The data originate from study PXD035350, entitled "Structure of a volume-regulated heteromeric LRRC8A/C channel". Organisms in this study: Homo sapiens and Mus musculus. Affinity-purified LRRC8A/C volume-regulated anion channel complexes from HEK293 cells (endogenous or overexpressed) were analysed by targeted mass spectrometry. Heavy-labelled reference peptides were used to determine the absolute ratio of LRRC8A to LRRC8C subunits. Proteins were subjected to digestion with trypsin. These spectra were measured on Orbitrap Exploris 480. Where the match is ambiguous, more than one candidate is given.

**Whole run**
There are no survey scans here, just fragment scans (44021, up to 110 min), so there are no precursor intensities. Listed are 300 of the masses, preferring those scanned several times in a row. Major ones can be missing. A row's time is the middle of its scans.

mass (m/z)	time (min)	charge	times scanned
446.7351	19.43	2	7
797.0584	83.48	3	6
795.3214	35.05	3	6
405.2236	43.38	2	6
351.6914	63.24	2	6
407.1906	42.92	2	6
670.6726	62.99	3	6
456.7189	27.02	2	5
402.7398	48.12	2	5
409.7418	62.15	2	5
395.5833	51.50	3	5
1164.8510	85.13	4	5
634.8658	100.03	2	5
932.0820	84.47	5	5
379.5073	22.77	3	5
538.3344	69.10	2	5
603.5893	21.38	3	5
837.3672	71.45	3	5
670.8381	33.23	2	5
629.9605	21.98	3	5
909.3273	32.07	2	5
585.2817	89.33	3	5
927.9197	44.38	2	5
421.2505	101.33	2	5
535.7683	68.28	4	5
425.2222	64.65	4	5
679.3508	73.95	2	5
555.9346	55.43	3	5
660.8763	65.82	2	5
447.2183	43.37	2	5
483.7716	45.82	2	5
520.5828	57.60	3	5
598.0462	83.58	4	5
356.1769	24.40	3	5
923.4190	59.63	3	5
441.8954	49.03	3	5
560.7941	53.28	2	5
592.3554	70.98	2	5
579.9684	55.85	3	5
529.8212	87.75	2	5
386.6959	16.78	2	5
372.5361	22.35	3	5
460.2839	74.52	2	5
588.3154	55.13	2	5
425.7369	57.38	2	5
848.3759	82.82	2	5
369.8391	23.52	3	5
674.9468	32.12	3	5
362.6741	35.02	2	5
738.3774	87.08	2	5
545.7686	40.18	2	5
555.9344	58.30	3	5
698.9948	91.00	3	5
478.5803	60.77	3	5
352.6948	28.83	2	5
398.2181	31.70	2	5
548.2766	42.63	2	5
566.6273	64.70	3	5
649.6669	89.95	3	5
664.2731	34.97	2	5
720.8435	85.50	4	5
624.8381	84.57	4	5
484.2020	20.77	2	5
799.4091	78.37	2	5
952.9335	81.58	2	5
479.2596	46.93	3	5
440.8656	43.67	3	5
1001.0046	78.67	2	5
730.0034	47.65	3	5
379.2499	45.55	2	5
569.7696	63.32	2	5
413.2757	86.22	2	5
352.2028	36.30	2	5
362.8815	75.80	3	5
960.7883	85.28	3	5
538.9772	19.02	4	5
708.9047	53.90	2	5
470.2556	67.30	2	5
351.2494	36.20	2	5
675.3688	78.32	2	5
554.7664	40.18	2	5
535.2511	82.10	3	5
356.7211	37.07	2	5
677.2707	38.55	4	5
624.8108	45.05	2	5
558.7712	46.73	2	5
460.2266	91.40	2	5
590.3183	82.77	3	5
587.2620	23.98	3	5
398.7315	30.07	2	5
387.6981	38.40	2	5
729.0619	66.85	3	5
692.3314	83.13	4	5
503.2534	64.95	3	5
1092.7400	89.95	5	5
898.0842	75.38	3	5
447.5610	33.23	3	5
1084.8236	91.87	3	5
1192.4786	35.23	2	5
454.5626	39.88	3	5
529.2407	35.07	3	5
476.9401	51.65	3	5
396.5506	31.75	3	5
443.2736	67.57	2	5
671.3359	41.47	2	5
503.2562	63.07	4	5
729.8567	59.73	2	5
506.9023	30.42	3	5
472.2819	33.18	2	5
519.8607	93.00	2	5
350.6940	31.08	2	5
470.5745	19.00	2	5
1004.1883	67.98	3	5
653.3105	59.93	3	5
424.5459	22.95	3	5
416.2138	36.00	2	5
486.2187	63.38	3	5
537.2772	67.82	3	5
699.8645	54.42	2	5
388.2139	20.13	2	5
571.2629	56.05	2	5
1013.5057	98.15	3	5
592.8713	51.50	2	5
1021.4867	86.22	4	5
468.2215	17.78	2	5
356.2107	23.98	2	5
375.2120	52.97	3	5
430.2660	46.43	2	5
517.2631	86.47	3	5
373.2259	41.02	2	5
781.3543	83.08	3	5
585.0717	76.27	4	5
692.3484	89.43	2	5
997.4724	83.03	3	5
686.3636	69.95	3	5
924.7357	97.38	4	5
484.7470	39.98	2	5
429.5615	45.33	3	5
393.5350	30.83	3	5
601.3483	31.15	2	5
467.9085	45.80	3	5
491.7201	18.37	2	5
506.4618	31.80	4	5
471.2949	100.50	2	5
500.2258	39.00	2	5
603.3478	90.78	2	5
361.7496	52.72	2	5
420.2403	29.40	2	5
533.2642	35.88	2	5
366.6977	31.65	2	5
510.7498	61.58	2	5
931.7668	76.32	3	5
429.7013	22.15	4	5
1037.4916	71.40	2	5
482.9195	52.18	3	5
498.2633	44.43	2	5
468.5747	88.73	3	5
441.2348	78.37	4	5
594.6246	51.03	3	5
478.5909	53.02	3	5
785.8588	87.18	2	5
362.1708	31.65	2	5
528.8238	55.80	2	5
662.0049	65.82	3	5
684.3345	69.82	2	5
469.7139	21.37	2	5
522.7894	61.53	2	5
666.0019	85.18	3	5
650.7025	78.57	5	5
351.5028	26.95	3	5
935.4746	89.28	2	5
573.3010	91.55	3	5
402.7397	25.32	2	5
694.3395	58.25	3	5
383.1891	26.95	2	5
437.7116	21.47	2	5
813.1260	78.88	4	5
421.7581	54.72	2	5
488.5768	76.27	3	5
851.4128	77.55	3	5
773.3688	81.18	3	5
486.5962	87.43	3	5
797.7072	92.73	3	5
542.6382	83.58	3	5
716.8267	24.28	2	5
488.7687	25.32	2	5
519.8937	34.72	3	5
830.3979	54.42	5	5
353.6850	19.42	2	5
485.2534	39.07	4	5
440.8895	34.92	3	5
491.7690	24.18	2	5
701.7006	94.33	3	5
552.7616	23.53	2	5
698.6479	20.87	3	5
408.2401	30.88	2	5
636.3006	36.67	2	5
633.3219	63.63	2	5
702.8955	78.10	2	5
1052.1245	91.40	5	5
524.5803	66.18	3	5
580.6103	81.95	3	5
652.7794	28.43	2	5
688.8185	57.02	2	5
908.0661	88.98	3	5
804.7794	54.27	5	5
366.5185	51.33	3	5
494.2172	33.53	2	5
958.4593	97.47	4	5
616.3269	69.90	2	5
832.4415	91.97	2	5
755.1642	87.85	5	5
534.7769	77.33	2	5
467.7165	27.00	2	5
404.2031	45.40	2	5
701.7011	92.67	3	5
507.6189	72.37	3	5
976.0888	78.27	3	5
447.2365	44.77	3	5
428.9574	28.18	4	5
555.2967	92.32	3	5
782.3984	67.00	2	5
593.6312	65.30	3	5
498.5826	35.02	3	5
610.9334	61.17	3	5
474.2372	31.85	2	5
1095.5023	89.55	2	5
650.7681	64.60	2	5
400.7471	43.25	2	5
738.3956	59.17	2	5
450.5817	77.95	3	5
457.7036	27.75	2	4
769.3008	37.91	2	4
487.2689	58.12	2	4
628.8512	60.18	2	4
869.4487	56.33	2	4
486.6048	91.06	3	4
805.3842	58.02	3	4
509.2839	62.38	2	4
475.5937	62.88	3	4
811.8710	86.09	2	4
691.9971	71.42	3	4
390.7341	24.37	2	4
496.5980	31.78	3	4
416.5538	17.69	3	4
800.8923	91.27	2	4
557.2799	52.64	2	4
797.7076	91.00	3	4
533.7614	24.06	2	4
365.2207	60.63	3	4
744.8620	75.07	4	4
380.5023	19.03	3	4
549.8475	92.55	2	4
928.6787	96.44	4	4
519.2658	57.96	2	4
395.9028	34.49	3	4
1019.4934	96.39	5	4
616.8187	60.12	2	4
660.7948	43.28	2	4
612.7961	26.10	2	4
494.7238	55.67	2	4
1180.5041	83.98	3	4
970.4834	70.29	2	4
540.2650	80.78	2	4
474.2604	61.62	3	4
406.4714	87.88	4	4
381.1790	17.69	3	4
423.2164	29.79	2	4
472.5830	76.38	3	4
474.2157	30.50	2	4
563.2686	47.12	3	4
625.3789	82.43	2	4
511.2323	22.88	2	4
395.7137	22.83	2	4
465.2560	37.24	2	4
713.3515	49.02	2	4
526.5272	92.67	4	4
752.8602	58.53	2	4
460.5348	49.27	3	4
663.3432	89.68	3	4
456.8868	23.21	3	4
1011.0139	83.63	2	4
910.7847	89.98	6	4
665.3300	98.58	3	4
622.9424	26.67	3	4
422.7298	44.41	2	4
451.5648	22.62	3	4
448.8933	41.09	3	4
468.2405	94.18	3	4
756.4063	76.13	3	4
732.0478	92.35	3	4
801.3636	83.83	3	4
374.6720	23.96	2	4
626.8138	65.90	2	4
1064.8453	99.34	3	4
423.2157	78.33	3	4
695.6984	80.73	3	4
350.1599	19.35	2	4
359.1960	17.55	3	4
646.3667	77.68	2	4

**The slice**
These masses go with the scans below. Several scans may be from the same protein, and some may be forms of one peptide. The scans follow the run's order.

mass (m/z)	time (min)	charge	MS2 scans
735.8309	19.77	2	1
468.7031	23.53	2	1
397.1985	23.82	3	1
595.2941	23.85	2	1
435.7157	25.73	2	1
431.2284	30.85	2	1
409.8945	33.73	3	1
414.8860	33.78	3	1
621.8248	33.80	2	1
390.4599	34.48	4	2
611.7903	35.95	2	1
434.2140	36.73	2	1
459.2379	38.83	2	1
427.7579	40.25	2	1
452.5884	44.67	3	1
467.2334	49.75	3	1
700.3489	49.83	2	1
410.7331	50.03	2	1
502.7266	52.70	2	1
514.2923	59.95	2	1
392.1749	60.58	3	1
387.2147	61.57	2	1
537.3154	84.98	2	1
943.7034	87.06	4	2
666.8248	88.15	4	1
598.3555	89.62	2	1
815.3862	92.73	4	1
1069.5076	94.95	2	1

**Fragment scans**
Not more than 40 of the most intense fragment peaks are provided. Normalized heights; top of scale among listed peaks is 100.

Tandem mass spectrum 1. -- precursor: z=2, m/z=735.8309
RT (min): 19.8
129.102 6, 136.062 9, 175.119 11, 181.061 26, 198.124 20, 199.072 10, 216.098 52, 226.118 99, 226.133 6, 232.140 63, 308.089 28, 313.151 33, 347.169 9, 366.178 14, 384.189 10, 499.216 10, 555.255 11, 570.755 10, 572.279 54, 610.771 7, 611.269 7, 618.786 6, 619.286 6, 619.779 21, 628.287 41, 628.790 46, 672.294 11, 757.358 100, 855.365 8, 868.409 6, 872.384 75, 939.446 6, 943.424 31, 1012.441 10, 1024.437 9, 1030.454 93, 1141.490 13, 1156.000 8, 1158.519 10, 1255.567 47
Fragment assignments:
- y1, 175.119
- QP-28 internal, 198.124
- b2-17, 199.072
- b2, 216.098
- QP internal, 226.118
- y2, 232.140
- b3, 313.151
- y3, 347.169
- PQSA internal, 384.189
- PQSAN(deam) internal, 499.216
- y5-17, 555.255
- y11-18^2, 570.755
- y5, 572.279
- y12-18^2, 619.286
- y12-17^2, 619.779
- y12^2, 628.287
- y12^2 13C, 628.790
- y7, 757.358
- y8-17, 855.365
- y8, 872.384
- y9, 943.424
- y10-18, 1012.441
- y10, 1030.454
- y11-17, 1141.490
- y11, 1158.519
- y12, 1255.567
Proposed peptide: SQPQSAN(deam)GQPQDGR, 0.99
Protein: Intraflagellar transport protein 140 homolog (IFT140, Q96RY7)

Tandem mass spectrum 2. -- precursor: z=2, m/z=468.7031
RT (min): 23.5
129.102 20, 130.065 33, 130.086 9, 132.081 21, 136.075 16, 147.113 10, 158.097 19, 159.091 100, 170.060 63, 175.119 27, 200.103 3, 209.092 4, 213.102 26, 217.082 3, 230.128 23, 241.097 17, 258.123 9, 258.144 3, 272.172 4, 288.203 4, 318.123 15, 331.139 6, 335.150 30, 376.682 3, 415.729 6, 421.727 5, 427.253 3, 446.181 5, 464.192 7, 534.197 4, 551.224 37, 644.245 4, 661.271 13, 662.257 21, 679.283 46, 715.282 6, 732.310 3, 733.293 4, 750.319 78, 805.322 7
Fragment assignments:
- immonium W, 159.091
- y1, 175.119
- AQ internal, 200.103
- SE internal, 217.082
- a2, 230.128
- b2, 258.123
- y2-17, 318.123
- y5-18^2, 331.139
- y2, 335.150
- y3-18, 446.181
- y3, 464.192
- y4-17, 534.197
- y4, 551.224
- y5-18, 661.271
- y5-17, 662.257
- y5, 679.283
- y6-18, 732.310
- y6-17, 733.293
- y6, 750.319
Proposed peptide: WAQSEC(cam)R, 0.99
Protein: Conserved oligomeric Golgi complex subunit 6 (COG6, Q9Y2V7)

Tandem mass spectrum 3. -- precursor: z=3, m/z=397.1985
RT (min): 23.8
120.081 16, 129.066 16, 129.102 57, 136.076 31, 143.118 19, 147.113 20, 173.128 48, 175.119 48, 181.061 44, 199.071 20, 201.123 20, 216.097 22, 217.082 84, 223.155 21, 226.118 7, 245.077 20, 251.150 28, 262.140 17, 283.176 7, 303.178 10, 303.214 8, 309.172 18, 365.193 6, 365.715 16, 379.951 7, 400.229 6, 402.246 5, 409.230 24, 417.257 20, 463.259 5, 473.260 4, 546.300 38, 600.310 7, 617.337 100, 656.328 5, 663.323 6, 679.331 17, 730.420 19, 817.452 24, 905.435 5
Fragment assignments:
- GA internal, 129.066
- SL-28 internal, 173.128
- y1, 175.119
- SL internal, 201.123
- GAS internal, 216.097
- a2, 217.082
- b2, 245.077
- y2, 303.214
- y5^2, 309.172
- y6^2, 365.715
- y3-17, 400.229
- y7^2, 409.230
- y3, 417.257
- y9^2, 473.260
- y4, 546.300
- y5-17, 600.310
- y5, 617.337
- y6, 730.420
- y7, 817.452
Proposed peptide: DEGASLAENKR, 0.99
Protein: Tetratricopeptide repeat protein 33 (TTC33, Q6PID6)

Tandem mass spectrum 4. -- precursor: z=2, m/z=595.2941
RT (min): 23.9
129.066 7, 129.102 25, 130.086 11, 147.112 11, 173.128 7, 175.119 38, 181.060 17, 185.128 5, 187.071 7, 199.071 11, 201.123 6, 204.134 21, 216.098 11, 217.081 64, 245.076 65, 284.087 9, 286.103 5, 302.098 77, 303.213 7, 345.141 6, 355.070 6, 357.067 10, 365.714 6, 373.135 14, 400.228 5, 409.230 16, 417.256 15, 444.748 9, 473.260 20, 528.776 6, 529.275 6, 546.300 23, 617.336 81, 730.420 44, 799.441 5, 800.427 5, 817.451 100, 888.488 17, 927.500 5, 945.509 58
Same neutral mass as scan 3, in a different charge state and at about the same time. Recurring here: scan 3's y3, y4, y5, y6, y6^2, y7, y7^2 and y9^2.
Fragment assignments:
- GA internal, 129.066
- SL-28 internal, 173.128
- y1, 175.119
- LA internal, 185.128
- EG internal, 187.071
- SL internal, 201.123
- GAS internal, 216.098
- a2, 217.081
- b2, 245.076
- b3-18, 284.087
- b3, 302.098
- y2, 303.213
- a4, 345.141
- y6^2, 365.714
- b4, 373.135
- y3-17, 400.228
- y7^2, 409.230
- y3, 417.256
- y8^2, 444.748
- y9^2, 473.260
- y10-18^2, 528.776
- y4-17, 529.275
- y4, 546.300
- y5, 617.336
- y6, 730.420
- y7-18, 799.441
- y7-17, 800.427
- y7, 817.451
- y8, 888.488
- y9-18, 927.500
- y9, 945.509
Proposed peptide: DEGASLAENKR, 0.99
Protein: Tetratricopeptide repeat protein 33 (TTC33, Q6PID6)

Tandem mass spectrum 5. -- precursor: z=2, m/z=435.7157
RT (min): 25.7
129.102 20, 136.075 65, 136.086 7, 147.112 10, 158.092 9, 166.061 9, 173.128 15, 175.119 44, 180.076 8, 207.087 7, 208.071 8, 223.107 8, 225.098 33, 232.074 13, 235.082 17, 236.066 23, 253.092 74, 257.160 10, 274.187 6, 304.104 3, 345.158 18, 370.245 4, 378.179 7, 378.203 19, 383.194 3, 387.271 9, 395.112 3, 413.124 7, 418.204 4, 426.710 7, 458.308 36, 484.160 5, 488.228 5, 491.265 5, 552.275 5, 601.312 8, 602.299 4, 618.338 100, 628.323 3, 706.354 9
Fragment assignments:
- y1-17, 158.092
- y1, 175.119
- a2, 225.098
- C(cam)A internal, 232.074
- b2-18, 235.082
- b2, 253.092
- y2-17, 257.160
- y2, 274.187
- C(cam)AL internal, 345.158
- y3-17, 370.245
- y6^2, 378.203
- y3, 387.271
- b3-18, 395.112
- b3, 413.124
- precursor-18^2, 426.710
- y4, 458.308
- b4, 484.160
- y5-17, 601.312
- y5, 618.338
Proposed peptide: DHC(cam)ALVR, 0.99
Protein: Conserved oligomeric Golgi complex subunit 3 (COG3, Q96JB2)

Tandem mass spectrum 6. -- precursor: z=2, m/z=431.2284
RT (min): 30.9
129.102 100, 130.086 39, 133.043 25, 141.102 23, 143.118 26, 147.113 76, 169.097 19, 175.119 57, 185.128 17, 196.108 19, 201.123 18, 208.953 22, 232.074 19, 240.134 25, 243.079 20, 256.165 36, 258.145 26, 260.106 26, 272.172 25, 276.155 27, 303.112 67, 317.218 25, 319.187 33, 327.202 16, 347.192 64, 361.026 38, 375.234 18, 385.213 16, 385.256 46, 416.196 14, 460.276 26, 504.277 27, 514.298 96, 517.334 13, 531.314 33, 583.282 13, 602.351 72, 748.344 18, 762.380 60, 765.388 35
Fragment assignments:
- y1-18, 129.102
- y1-17, 130.086
- immonium C(cam), 133.043
- y1, 147.113
- AAI internal, 256.165
- y2-18, 258.145
- b2, 260.106
- y2, 276.155
- C(cam)AA internal, 303.112
- AAIA internal, 327.202
- y3, 347.192
- C(cam)AAI internal, 416.196
- y4, 460.276
- y5, 531.314
- y6, 602.351
- y7, 762.380
Proposed peptide: VC(cam)AAIAEK, 0.99
Protein: Tetratricopeptide repeat protein 33 (TTC33, Q6PID6)

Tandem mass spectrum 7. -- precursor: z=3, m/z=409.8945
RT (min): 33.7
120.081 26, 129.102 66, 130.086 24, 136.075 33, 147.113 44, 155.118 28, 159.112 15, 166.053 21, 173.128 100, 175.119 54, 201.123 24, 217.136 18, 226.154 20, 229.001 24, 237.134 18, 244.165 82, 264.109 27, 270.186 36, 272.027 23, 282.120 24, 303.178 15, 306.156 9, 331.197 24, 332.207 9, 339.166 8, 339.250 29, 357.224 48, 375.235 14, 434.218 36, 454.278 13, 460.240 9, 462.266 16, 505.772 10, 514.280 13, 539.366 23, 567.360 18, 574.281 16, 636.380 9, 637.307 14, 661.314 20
Fragment assignments:
- y1-18, 129.102
- y1-17, 130.086
- y1, 147.113
- a2, 173.128
- b2, 201.123
- y2-18, 226.154
- y2, 244.165
- y3, 331.197
- b3, 357.224
- b4, 454.278
- y4, 460.240
- y9^2, 514.280
- a5, 539.366
- b5, 567.360
- y5, 574.281
- b6-18, 636.380
- y6, 661.314
Proposed peptide: SLRPISNESPK, 0.99
Protein: Conserved oligomeric Golgi complex subunit 2 (COG2, Q14746)

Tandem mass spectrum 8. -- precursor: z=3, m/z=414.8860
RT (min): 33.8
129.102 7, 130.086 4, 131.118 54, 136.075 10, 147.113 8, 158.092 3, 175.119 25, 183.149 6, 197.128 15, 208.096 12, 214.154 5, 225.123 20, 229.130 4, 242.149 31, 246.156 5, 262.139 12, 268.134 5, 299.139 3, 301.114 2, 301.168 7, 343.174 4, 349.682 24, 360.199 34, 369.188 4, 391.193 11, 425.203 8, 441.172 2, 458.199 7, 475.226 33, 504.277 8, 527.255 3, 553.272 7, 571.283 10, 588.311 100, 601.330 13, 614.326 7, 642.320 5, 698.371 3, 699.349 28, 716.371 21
Fragment assignments:
- y1-17, 158.092
- y1, 175.119
- y5^2, 301.168
- b3, 369.188
- y3, 391.193
- y4, 504.277
- b5-18, 553.272
- b5, 571.283
- y5, 601.330
- a6, 614.326
- b6, 642.320
Proposed peptide: RPDTTAPLTDR, 0.99
Protein: Conserved oligomeric Golgi complex subunit 3 (COG3, Q96JB2)

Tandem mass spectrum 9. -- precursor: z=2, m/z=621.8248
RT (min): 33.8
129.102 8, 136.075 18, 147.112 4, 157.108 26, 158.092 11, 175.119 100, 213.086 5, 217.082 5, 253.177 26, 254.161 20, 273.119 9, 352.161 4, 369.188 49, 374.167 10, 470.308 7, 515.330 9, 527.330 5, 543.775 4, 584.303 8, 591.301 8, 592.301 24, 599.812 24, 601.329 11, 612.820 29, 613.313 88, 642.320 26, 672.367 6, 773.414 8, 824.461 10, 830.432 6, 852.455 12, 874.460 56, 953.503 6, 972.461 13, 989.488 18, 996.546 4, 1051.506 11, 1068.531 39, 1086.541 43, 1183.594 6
The same neutral mass as scan 8, at another charge and at about the same time. Recurring here: that scan's b3, b6, y1 and y5.
Fragment assignments:
- y1-18, 157.108
- y1-17, 158.092
- y1, 175.119
- PD internal, 213.086
- DT internal, 217.082
- b2, 254.161
- y2-17, 273.119
- b3-17, 352.161
- b3, 369.188
- y3-17, 374.167
- y10^2, 543.775
- y5-17, 584.303
- y5, 601.329
- precursor-18^2, 612.820
- precursor-17^2, 613.313
- b6, 642.320
- y6, 672.367
- y7, 773.414
- a8, 824.461
- b8, 852.455
- y8, 874.460
- b9, 953.503
- y9-17, 972.461
- y9, 989.488
- b10-17, 1051.506
- b10, 1068.531
- y10, 1086.541
Proposed peptide: RPDTTAPLTDR, 0.99
Protein: Conserved oligomeric Golgi complex subunit 3 (COG3, Q96JB2)

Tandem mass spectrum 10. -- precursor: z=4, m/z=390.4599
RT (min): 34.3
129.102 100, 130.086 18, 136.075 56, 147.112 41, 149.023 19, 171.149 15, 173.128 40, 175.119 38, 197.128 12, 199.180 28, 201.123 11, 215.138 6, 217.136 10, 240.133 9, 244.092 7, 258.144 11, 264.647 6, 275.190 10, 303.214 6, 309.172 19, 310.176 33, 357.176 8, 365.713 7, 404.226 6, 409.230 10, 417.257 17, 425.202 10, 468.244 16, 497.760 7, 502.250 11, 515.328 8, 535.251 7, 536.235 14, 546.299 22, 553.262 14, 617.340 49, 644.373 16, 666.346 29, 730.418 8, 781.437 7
Against scan 3, this peptide measures about 369.24 Da heavier. Recurring here: that scan's y2, y3, y4, y5, y5^2, y6, y6^2 and y7^2.
Fragment assignments:
- y1, 175.119
- y4-18^2, 264.647
- y2, 303.214
- y5^2, 309.172
- y6^2, 365.713
- y7^2, 409.230
- y3, 417.257
- b4-17, 468.244
- y4, 546.299
- y5, 617.340
- y6, 730.418
Proposed peptide: QLKDEGASLAENKR, 0.99
Protein: Tetratricopeptide repeat protein 33 (TTC33, Q6PID6)

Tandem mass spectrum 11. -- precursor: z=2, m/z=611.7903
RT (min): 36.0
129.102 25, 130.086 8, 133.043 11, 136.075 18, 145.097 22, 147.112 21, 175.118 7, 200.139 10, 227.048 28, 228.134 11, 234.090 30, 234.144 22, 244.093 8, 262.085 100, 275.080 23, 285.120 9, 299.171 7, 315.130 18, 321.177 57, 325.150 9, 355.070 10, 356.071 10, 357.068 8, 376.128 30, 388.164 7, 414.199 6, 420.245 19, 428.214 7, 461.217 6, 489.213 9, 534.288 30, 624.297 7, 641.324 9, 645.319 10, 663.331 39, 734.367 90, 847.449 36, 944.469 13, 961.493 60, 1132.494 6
Fragment assignments:
- y1-18, 129.102
- y1-17, 130.086
- immonium C(cam), 133.043
- y1, 147.112
- NL-28 internal, 200.139
- NL internal, 228.134
- a2, 234.090
- y2, 234.144
- EN internal, 244.093
- b2, 262.085
- C(cam)N internal, 275.080
- NLA internal, 299.171
- AEN internal, 315.130
- y3, 321.177
- b3, 376.128
- C(cam)NL internal, 388.164
- AENV internal, 414.199
- y4, 420.245
- NLAE internal, 428.214
- a4, 461.217
- b4, 489.213
- y5, 534.288
- y6-18, 645.319
- y6, 663.331
- y7, 734.367
- y8, 847.449
- y9-17, 944.469
- y9, 961.493
Proposed peptide: TC(cam)NLAENVSSK, 0.99
Protein: Conserved oligomeric Golgi complex subunit 4 (COG4, Q9H9E3)

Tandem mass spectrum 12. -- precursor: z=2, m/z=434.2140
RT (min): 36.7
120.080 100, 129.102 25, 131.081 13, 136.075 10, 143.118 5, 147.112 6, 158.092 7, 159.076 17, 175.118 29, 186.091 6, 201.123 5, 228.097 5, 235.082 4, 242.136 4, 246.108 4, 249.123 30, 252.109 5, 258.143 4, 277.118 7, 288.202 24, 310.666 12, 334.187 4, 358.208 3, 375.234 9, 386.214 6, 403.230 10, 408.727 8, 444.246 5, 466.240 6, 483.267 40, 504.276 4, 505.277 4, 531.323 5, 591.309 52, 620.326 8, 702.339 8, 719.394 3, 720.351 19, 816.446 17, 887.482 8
Fragment assignments:
- immonium F, 120.080
- y1-17, 158.092
- y1, 175.118
- b2, 249.123
- y2, 288.202
- y3, 403.230
- y6-18, 702.339
- y6, 720.351
Proposed peptide: FTESDLR, 0.95
Protein: Aftiphilin (Aftph, Q80WT5, Mus musculus)
Looks chimeric with: TGSAVAPVHPPNR (3+, m/z 434.90): b2 159.076, b3 246.108, y3 386.214, y4 483.267, y5 620.326, y6 719.394, y7 816.446, y8 887.482

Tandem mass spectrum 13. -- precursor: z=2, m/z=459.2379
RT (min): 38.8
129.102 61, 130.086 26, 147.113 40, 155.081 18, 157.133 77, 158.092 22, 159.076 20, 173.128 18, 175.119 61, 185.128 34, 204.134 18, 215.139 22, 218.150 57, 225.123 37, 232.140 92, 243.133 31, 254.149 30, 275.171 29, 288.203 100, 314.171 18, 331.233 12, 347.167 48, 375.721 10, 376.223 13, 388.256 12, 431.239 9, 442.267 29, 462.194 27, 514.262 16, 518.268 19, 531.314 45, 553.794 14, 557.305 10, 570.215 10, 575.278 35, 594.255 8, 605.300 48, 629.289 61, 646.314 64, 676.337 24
Fragment assignments:
- y1-17, 158.092
- b2, 159.076
- y1, 175.119
- y2, 232.140
- b3-18, 254.149
- y3, 347.167
- y4, 462.194
- y5, 575.278
- y6-17, 629.289
- y6, 646.314
Proposed peptide: ASIAIDN(deam)GR, 0.99
Protein: Zinc finger CCHC-type and RNA-binding motif-containing protein 1 (ZCRB1, Q8TBF4)

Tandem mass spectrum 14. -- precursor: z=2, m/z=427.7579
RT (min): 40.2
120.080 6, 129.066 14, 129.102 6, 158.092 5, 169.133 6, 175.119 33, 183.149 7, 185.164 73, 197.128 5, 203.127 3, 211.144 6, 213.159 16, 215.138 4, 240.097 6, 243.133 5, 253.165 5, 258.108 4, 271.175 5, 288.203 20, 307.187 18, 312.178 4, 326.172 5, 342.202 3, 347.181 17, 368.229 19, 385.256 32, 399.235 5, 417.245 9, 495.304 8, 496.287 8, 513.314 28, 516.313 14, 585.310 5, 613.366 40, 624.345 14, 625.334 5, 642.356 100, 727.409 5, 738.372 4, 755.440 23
Fragment assignments:
- y1-17, 158.092
- y1, 175.119
- PI-28 internal, 183.149
- a2, 185.164
- PI internal, 211.144
- b2, 213.159
- IE-28 internal, 215.138
- EQ-18 internal, 240.097
- IE internal, 243.133
- EQ internal, 258.108
- y2-17, 271.175
- y2, 288.203
- b3, 342.202
- y3-17, 368.229
- y3, 385.256
- y4-18, 495.304
- y4-17, 496.287
- y4, 513.314
- y5-18, 624.345
- y5-17, 625.334
- y5, 642.356
- y6, 755.440
Proposed peptide: VIEQPIR, 0.99
Protein: Symplekin (SYMPK, Q92797)

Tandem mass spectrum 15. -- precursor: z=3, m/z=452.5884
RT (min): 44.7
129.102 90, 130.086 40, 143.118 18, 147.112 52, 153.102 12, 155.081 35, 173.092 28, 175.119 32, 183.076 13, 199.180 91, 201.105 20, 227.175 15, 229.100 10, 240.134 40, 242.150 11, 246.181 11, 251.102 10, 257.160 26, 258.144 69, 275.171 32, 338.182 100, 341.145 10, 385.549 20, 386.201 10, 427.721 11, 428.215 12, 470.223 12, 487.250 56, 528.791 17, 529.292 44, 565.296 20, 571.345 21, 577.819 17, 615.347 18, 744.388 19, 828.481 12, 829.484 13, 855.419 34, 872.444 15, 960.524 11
Fragment assignments:
- y1-18, 129.102
- y1-17, 130.086
- y1, 147.112
- a2, 199.180
- b2, 227.175
- LQ internal, 242.150
- y2-18, 257.160
- y2-17, 258.144
- y2, 275.171
- PDQ internal, 341.145
- QEK internal, 386.201
- y7-18^2, 427.721
- y7-17^2, 428.215
- y4-17, 470.223
- y4, 487.250
- y10^2, 565.296
- y5, 615.347
- y6, 744.388
- y7-17, 855.419
- y7, 872.444
Proposed peptide: LLSGLQEKPDQK, 0.99
Protein: Symplekin (SYMPK, Q92797)

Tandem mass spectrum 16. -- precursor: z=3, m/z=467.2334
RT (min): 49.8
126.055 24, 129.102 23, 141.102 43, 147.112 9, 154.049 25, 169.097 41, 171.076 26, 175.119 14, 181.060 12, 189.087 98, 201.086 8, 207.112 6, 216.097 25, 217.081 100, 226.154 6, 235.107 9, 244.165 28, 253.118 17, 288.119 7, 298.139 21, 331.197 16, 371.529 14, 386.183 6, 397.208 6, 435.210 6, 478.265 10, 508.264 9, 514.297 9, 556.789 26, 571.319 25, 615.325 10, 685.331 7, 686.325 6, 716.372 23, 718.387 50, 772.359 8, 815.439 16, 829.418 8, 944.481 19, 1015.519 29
Fragment assignments:
- y1-18, 129.102
- AP-28 internal, 141.102
- y1, 147.112
- AP internal, 169.097
- a2, 189.087
- EA internal, 201.086
- FS-28 internal, 207.112
- b2, 217.081
- y2-18, 226.154
- FS internal, 235.107
- y2, 244.165
- b3, 288.119
- EAP internal, 298.139
- y3, 331.197
- y10^3, 371.529
- THF internal, 386.183
- PAEV internal, 397.208
- y4, 478.265
- y9^2, 508.264
- y10^2, 556.789
- y5, 615.325
- y6, 716.372
- y7, 815.439
- y8, 944.481
- y9, 1015.519
Proposed peptide: SEAPAEVTHFSPK, 0.99
Protein: Tetratricopeptide repeat protein 33 (TTC33, Q6PID6)

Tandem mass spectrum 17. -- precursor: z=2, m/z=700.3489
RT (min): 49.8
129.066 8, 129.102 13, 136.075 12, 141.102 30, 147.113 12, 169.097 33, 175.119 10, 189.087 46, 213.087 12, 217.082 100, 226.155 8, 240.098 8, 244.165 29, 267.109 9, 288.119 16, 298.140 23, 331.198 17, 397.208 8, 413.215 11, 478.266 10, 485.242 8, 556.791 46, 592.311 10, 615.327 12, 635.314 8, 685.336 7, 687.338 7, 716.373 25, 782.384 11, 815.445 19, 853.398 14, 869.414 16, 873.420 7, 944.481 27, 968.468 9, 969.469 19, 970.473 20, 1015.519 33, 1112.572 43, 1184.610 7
Same neutral mass as scan 16, in a different charge state and at about the same time. Shared peaks include scan 16's y3, y4, y5, y6, y7, y8, y9 and y10^2.
Fragment assignments:
- y1-18, 129.102
- AP-28 internal, 141.102
- y1, 147.113
- AP internal, 169.097
- a2, 189.087
- b2, 217.082
- y2-18, 226.155
- y2, 244.165
- b3, 288.119
- EAP internal, 298.140
- y3, 331.198
- PAEV internal, 397.208
- y4, 478.266
- y10^2, 556.791
- y11^2, 592.311
- y5, 615.327
- PAEVTH internal, 635.314
- y6, 716.373
- y7, 815.445
- y8, 944.481
- y9, 1015.519
- y10, 1112.572
Proposed peptide: SEAPAEVTHFSPK, 0.99
Protein: Tetratricopeptide repeat protein 33 (TTC33, Q6PID6)

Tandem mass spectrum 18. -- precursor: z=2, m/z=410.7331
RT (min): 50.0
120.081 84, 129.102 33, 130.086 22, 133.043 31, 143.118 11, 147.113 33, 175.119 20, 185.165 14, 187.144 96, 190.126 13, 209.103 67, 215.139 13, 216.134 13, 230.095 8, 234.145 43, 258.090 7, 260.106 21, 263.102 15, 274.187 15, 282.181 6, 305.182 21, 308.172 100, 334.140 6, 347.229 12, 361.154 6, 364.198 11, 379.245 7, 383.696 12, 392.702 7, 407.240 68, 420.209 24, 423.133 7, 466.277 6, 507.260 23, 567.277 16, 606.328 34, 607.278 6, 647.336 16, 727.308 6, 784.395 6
Fragment assignments:
- y1-18, 129.102
- y1-17, 130.086
- immonium C(cam), 133.043
- y1, 147.113
- a2, 187.144
- b2, 215.139
- y2-18, 216.134
- y2, 234.145
- y3, 347.229
- C(cam)LS internal, 361.154
- y4, 507.260
- y5, 606.328
Proposed peptide: TLVC(cam)LSK, 0.99
Protein: Conserved oligomeric Golgi complex subunit 3 (COG3, Q96JB2)
Looks chimeric with: AHVVPC(cam)FDASK (3+, m/z 410.87): b2 209.103, y3 305.182, b3 308.172, b4 407.240, y4 420.209, y5 567.277, y6 727.308

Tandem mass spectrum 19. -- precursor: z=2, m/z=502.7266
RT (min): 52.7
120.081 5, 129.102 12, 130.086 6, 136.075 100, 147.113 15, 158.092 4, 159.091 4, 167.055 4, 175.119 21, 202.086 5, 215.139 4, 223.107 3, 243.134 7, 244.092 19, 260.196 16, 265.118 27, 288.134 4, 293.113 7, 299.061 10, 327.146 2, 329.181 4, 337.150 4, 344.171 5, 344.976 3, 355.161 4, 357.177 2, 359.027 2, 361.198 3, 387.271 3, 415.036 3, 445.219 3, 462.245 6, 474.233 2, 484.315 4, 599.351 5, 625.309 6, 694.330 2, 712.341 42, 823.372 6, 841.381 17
Fragment assignments:
- immonium Y, 136.075
- y1-17, 158.092
- immonium W, 159.091
- y1, 175.119
- a2, 265.118
- TW internal, 288.134
- b2, 293.113
- y2-17, 344.171
- y2, 361.198
- y3-17, 445.219
- y3, 462.245
- y4, 625.309
- y5-18, 694.330
- y5, 712.341
- y6-18, 823.372
- y6, 841.381
Proposed peptide: YESYTWR, 0.99
Protein: Elongation factor 1-gamma (EEF1G, P26641)

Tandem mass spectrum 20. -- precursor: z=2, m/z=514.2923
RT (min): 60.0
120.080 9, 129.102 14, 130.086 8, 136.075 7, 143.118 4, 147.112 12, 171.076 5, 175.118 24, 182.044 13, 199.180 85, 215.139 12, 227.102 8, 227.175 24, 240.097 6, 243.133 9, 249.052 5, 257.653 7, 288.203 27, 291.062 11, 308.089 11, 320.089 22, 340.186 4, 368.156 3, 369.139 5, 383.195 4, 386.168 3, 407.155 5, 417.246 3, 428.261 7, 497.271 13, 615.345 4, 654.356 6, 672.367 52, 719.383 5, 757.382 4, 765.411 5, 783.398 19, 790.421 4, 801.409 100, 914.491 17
Fragment assignments:
- y1, 175.118
- a2, 199.180
- LE-28 internal, 215.139
- PE internal, 227.102
- b2, 227.175
- LE internal, 243.133
- y4^2, 257.653
- y2, 288.203
- PEI internal, 340.186
- y3, 417.246
- y4-17, 497.271
- y5, 615.345
- y6-18, 654.356
- y6, 672.367
- y7-18, 783.398
- y7, 801.409
- y8, 914.491
Proposed peptide: LLEGTPEIR, 0.99
Protein: Conserved oligomeric Golgi complex subunit 3 (COG3, Q96JB2)

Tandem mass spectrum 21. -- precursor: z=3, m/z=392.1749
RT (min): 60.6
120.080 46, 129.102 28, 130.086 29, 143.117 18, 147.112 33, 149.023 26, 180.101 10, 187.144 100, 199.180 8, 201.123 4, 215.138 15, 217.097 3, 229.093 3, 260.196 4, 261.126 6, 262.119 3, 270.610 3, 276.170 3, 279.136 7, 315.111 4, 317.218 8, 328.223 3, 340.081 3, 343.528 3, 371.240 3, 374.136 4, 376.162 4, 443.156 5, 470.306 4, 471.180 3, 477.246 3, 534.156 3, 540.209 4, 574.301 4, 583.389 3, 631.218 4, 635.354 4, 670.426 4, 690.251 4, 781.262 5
Fragment assignments: no ion series assigned
Proposed peptide: unassigned

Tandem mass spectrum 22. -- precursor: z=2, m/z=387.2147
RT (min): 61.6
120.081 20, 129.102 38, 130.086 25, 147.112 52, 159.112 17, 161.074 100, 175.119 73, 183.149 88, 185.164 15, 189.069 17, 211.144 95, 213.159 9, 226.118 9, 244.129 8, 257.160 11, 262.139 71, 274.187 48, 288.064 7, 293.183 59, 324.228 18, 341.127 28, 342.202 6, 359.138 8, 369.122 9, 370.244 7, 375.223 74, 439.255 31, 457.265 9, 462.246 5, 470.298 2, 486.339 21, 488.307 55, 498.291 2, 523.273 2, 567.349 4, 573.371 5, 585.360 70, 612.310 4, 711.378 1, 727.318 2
Fragment assignments:
- y1-18, 129.102
- y1-17, 130.086
- y1, 147.112
- a2, 161.074
- PL-28 internal, 183.149
- b2, 189.069
- PL internal, 211.144
- y2-18, 244.129
- y2, 262.139
- y5^2, 293.183
- PLL internal, 324.228
- LLD internal, 342.202
- y3, 375.223
- PLLD internal, 439.255
- y4-18, 470.298
- y4, 488.307
- y5-18, 567.349
- y5, 585.360
Proposed peptide: GMPLLDK, 0.99
Protein: Conserved oligomeric Golgi complex subunit 2 (COG2, Q14746)

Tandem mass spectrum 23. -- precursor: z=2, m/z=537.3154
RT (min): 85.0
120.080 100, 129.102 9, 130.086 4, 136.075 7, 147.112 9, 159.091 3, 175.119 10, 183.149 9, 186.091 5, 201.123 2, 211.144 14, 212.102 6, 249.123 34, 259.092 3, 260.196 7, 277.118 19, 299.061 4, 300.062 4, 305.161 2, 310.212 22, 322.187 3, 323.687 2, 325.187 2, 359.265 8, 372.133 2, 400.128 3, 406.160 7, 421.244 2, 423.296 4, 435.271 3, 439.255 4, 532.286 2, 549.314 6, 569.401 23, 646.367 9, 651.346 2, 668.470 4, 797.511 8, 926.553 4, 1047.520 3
Fragment assignments:
- immonium F, 120.080
- y1-18, 129.102
- y1-17, 130.086
- y1, 147.112
- PI-28 internal, 183.149
- PI internal, 211.144
- a2, 249.123
- EE internal, 259.092
- y2, 260.196
- b2, 277.118
- VPI internal, 310.212
- y3, 359.265
- b3, 406.160
- PIVI internal, 423.296
- EVPI internal, 439.255
- y5, 569.401
- y6, 668.470
- y7, 797.511
- y8, 926.553
Proposed peptide: FEEVPIVIK, 0.99
Protein: Eukaryotic translation initiation factor 3 subunit H (EIF3H, O15372)

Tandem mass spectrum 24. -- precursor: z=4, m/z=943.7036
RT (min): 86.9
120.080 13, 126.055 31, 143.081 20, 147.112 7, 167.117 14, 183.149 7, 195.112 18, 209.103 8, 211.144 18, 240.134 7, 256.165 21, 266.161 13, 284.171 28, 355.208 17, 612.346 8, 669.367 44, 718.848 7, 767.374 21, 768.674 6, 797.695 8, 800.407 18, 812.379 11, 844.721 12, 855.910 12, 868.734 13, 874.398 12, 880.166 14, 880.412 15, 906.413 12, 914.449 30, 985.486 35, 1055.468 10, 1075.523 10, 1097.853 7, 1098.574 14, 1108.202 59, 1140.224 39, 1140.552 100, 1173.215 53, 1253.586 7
Fragment assignments: no ion series assigned
Proposed peptide: unidentified

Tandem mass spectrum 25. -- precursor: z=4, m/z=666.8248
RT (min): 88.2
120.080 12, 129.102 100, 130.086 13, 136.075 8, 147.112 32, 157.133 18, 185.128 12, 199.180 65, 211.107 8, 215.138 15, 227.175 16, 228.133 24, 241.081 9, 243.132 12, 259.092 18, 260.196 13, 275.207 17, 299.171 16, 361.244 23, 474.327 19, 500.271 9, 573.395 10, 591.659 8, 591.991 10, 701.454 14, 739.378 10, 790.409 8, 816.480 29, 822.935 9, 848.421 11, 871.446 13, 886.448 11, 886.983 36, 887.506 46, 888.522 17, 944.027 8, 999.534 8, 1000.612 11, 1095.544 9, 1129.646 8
Fragment assignments: no ion series assigned
Proposed peptide: unassigned
Some peaks fit a peptide that may have been co-isolated: LLKEEKEELADQVLTLK (3+, m/z 667.05): y1 147.112, b2 227.175, y2 260.196, y3 361.244, y4 474.327, y5 573.395, y6 701.454, y7 816.480, b8 999.534, y10 1129.646

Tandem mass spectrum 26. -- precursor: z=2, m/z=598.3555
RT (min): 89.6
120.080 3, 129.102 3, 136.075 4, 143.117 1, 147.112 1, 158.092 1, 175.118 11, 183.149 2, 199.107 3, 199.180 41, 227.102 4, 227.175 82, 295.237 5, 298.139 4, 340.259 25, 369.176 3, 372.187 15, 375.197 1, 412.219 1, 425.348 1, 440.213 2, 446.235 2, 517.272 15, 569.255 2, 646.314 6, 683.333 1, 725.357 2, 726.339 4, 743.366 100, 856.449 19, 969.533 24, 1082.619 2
Fragment assignments:
- y1-17, 158.092
- y1, 175.118
- PE-28 internal, 199.107
- a2, 199.180
- PE internal, 227.102
- b2, 227.175
- PEA internal, 298.139
- b3, 340.259
- PEAA internal, 369.176
- y7^2, 372.187
- y3, 375.197
- PEAAA internal, 440.213
- y4, 446.235
- y5, 517.272
- PEAAAE internal, 569.255
- y6, 646.314
- y7-18, 725.357
- y7-17, 726.339
- y7, 743.366
- y8, 856.449
- y9, 969.533
- y10, 1082.619
Proposed peptide: LLLLPEAAAER, 0.99
Protein: Conserved oligomeric Golgi complex subunit 3 (COG3, Q96JB2)

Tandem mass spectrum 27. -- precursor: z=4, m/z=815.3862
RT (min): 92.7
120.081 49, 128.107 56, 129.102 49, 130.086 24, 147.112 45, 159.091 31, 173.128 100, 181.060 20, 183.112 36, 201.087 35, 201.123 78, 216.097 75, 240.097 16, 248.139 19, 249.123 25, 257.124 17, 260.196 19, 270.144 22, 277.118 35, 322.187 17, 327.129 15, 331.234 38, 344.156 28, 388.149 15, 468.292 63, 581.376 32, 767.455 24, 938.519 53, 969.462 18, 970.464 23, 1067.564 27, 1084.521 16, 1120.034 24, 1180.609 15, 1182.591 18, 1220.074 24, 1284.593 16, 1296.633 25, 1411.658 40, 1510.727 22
Fragment assignments:
- immonium F, 120.081
- y1-18, 129.102
- y1-17, 130.086
- y1, 147.112
- immonium W, 159.091
- a2, 173.128
- b2-18, 183.112
- EA internal, 201.087
- b2, 201.123
- SQ internal, 216.097
- FE-28 internal, 249.123
- QQ internal, 257.124
- y2, 260.196
- b3-18, 270.144
- FE internal, 277.118
- LHA internal, 322.187
- y3, 331.234
- SQQ internal, 344.156
- y4, 468.292
- y5, 581.376
- y6, 767.455
- y8, 938.519
- y9, 1067.564
- y19^2, 1084.521
- y20^2, 1120.034
- y10, 1182.591
- y22^2, 1220.074
- y23^2, 1284.593
- y11, 1296.633
- y12, 1411.658
- y13, 1510.727
Proposed peptide: VTSQQFEAEAADEKDVVDNDEGNWLHAIK, 0.99
Protein: Tetratricopeptide repeat protein 33 (TTC33, Q6PID6)

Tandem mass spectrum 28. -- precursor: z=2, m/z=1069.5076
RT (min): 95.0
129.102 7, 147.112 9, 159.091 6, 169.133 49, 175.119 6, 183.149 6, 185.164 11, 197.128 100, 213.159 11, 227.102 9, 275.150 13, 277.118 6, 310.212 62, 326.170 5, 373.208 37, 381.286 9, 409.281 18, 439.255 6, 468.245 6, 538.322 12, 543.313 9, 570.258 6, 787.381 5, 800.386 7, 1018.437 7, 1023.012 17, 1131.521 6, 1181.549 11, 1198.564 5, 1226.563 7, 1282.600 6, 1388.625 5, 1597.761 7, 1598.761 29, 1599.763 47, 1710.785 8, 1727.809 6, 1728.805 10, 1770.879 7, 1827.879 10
Fragment assignments:
- y1-18, 129.102
- y1, 147.112
- immonium W, 159.091
- y4, 570.258
- y10, 1181.549
- y11, 1282.600
Proposed peptide: WDEALQLTPNDATLYEMK, 0.60 / other, 0.40
Protein: Tetratricopeptide repeat protein 33 (TTC33, Q6PID6), if the peptide is right

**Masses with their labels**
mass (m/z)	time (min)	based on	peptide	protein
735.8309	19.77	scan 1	SQPQSAN(deam)GQPQDGR	IFT140
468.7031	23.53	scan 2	WAQSEC(cam)R	COG6
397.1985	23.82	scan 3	DEGASLAENKR	TTC33
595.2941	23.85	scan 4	DEGASLAENKR	TTC33
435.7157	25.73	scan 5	DHC(cam)ALVR	COG3
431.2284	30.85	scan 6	VC(cam)AAIAEK	TTC33
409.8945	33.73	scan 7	SLRPISNESPK	COG2
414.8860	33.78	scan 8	RPDTTAPLTDR	COG3
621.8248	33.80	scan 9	RPDTTAPLTDR	COG3
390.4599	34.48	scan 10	QLKDEGASLAENKR	TTC33
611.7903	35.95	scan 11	TC(cam)NLAENVSSK	COG4
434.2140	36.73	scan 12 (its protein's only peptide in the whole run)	FTESDLR	Aftph (rests on one peptide)
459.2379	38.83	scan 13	ASIAIDN(deam)GR	ZCRB1
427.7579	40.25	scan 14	VIEQPIR	SYMPK
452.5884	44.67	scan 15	LLSGLQEKPDQK	SYMPK
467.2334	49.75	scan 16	SEAPAEVTHFSPK	TTC33
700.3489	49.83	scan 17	SEAPAEVTHFSPK	TTC33
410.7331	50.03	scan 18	TLVC(cam)LSK	COG3
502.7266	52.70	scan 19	YESYTWR	EEF1G
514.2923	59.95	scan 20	LLEGTPEIR	COG3
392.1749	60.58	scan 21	unlabelled	-
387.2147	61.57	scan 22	GMPLLDK	COG2
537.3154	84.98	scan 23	FEEVPIVIK	EIF3H
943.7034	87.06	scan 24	unlabelled	-
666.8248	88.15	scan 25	unlabelled	-
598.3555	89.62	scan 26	LLLLPEAAAER	COG3
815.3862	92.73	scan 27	VTSQQFEAEAADEKDVVDNDEGNWLHAIK	TTC33
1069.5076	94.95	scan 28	WDEALQLTPNDATLYEMK (uncertain)	TTC33, if the peptide is right

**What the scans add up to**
- Scans 3, 4, 6, 10, 16, 17 and 27: 5 peptides of Tetratricopeptide repeat protein 33 (TTC33, Q6PID6). These scans cover residues 17-45, 61-74, 187-199 and 214-221 of its 262 residues. Scan 28 may belong here too.
- Scans 5, 8, 9, 18, 20 and 26: 5 peptides of Conserved oligomeric Golgi complex subunit 3 (COG3, Q96JB2). These scans cover residues 6-16, 28-38, 361-367, 561-567 and 671-679 of its 828 residues.
- Scans 7 and 22: 2 peptides of Conserved oligomeric Golgi complex subunit 2 (COG2, Q14746). These scans cover residues 189-195 and 462-472 of its 738 residues.
- Scans 14 and 15: 2 peptides of Symplekin (SYMPK, Q92797). These scans cover residues 649-660 and 826-832 of its 1274 residues.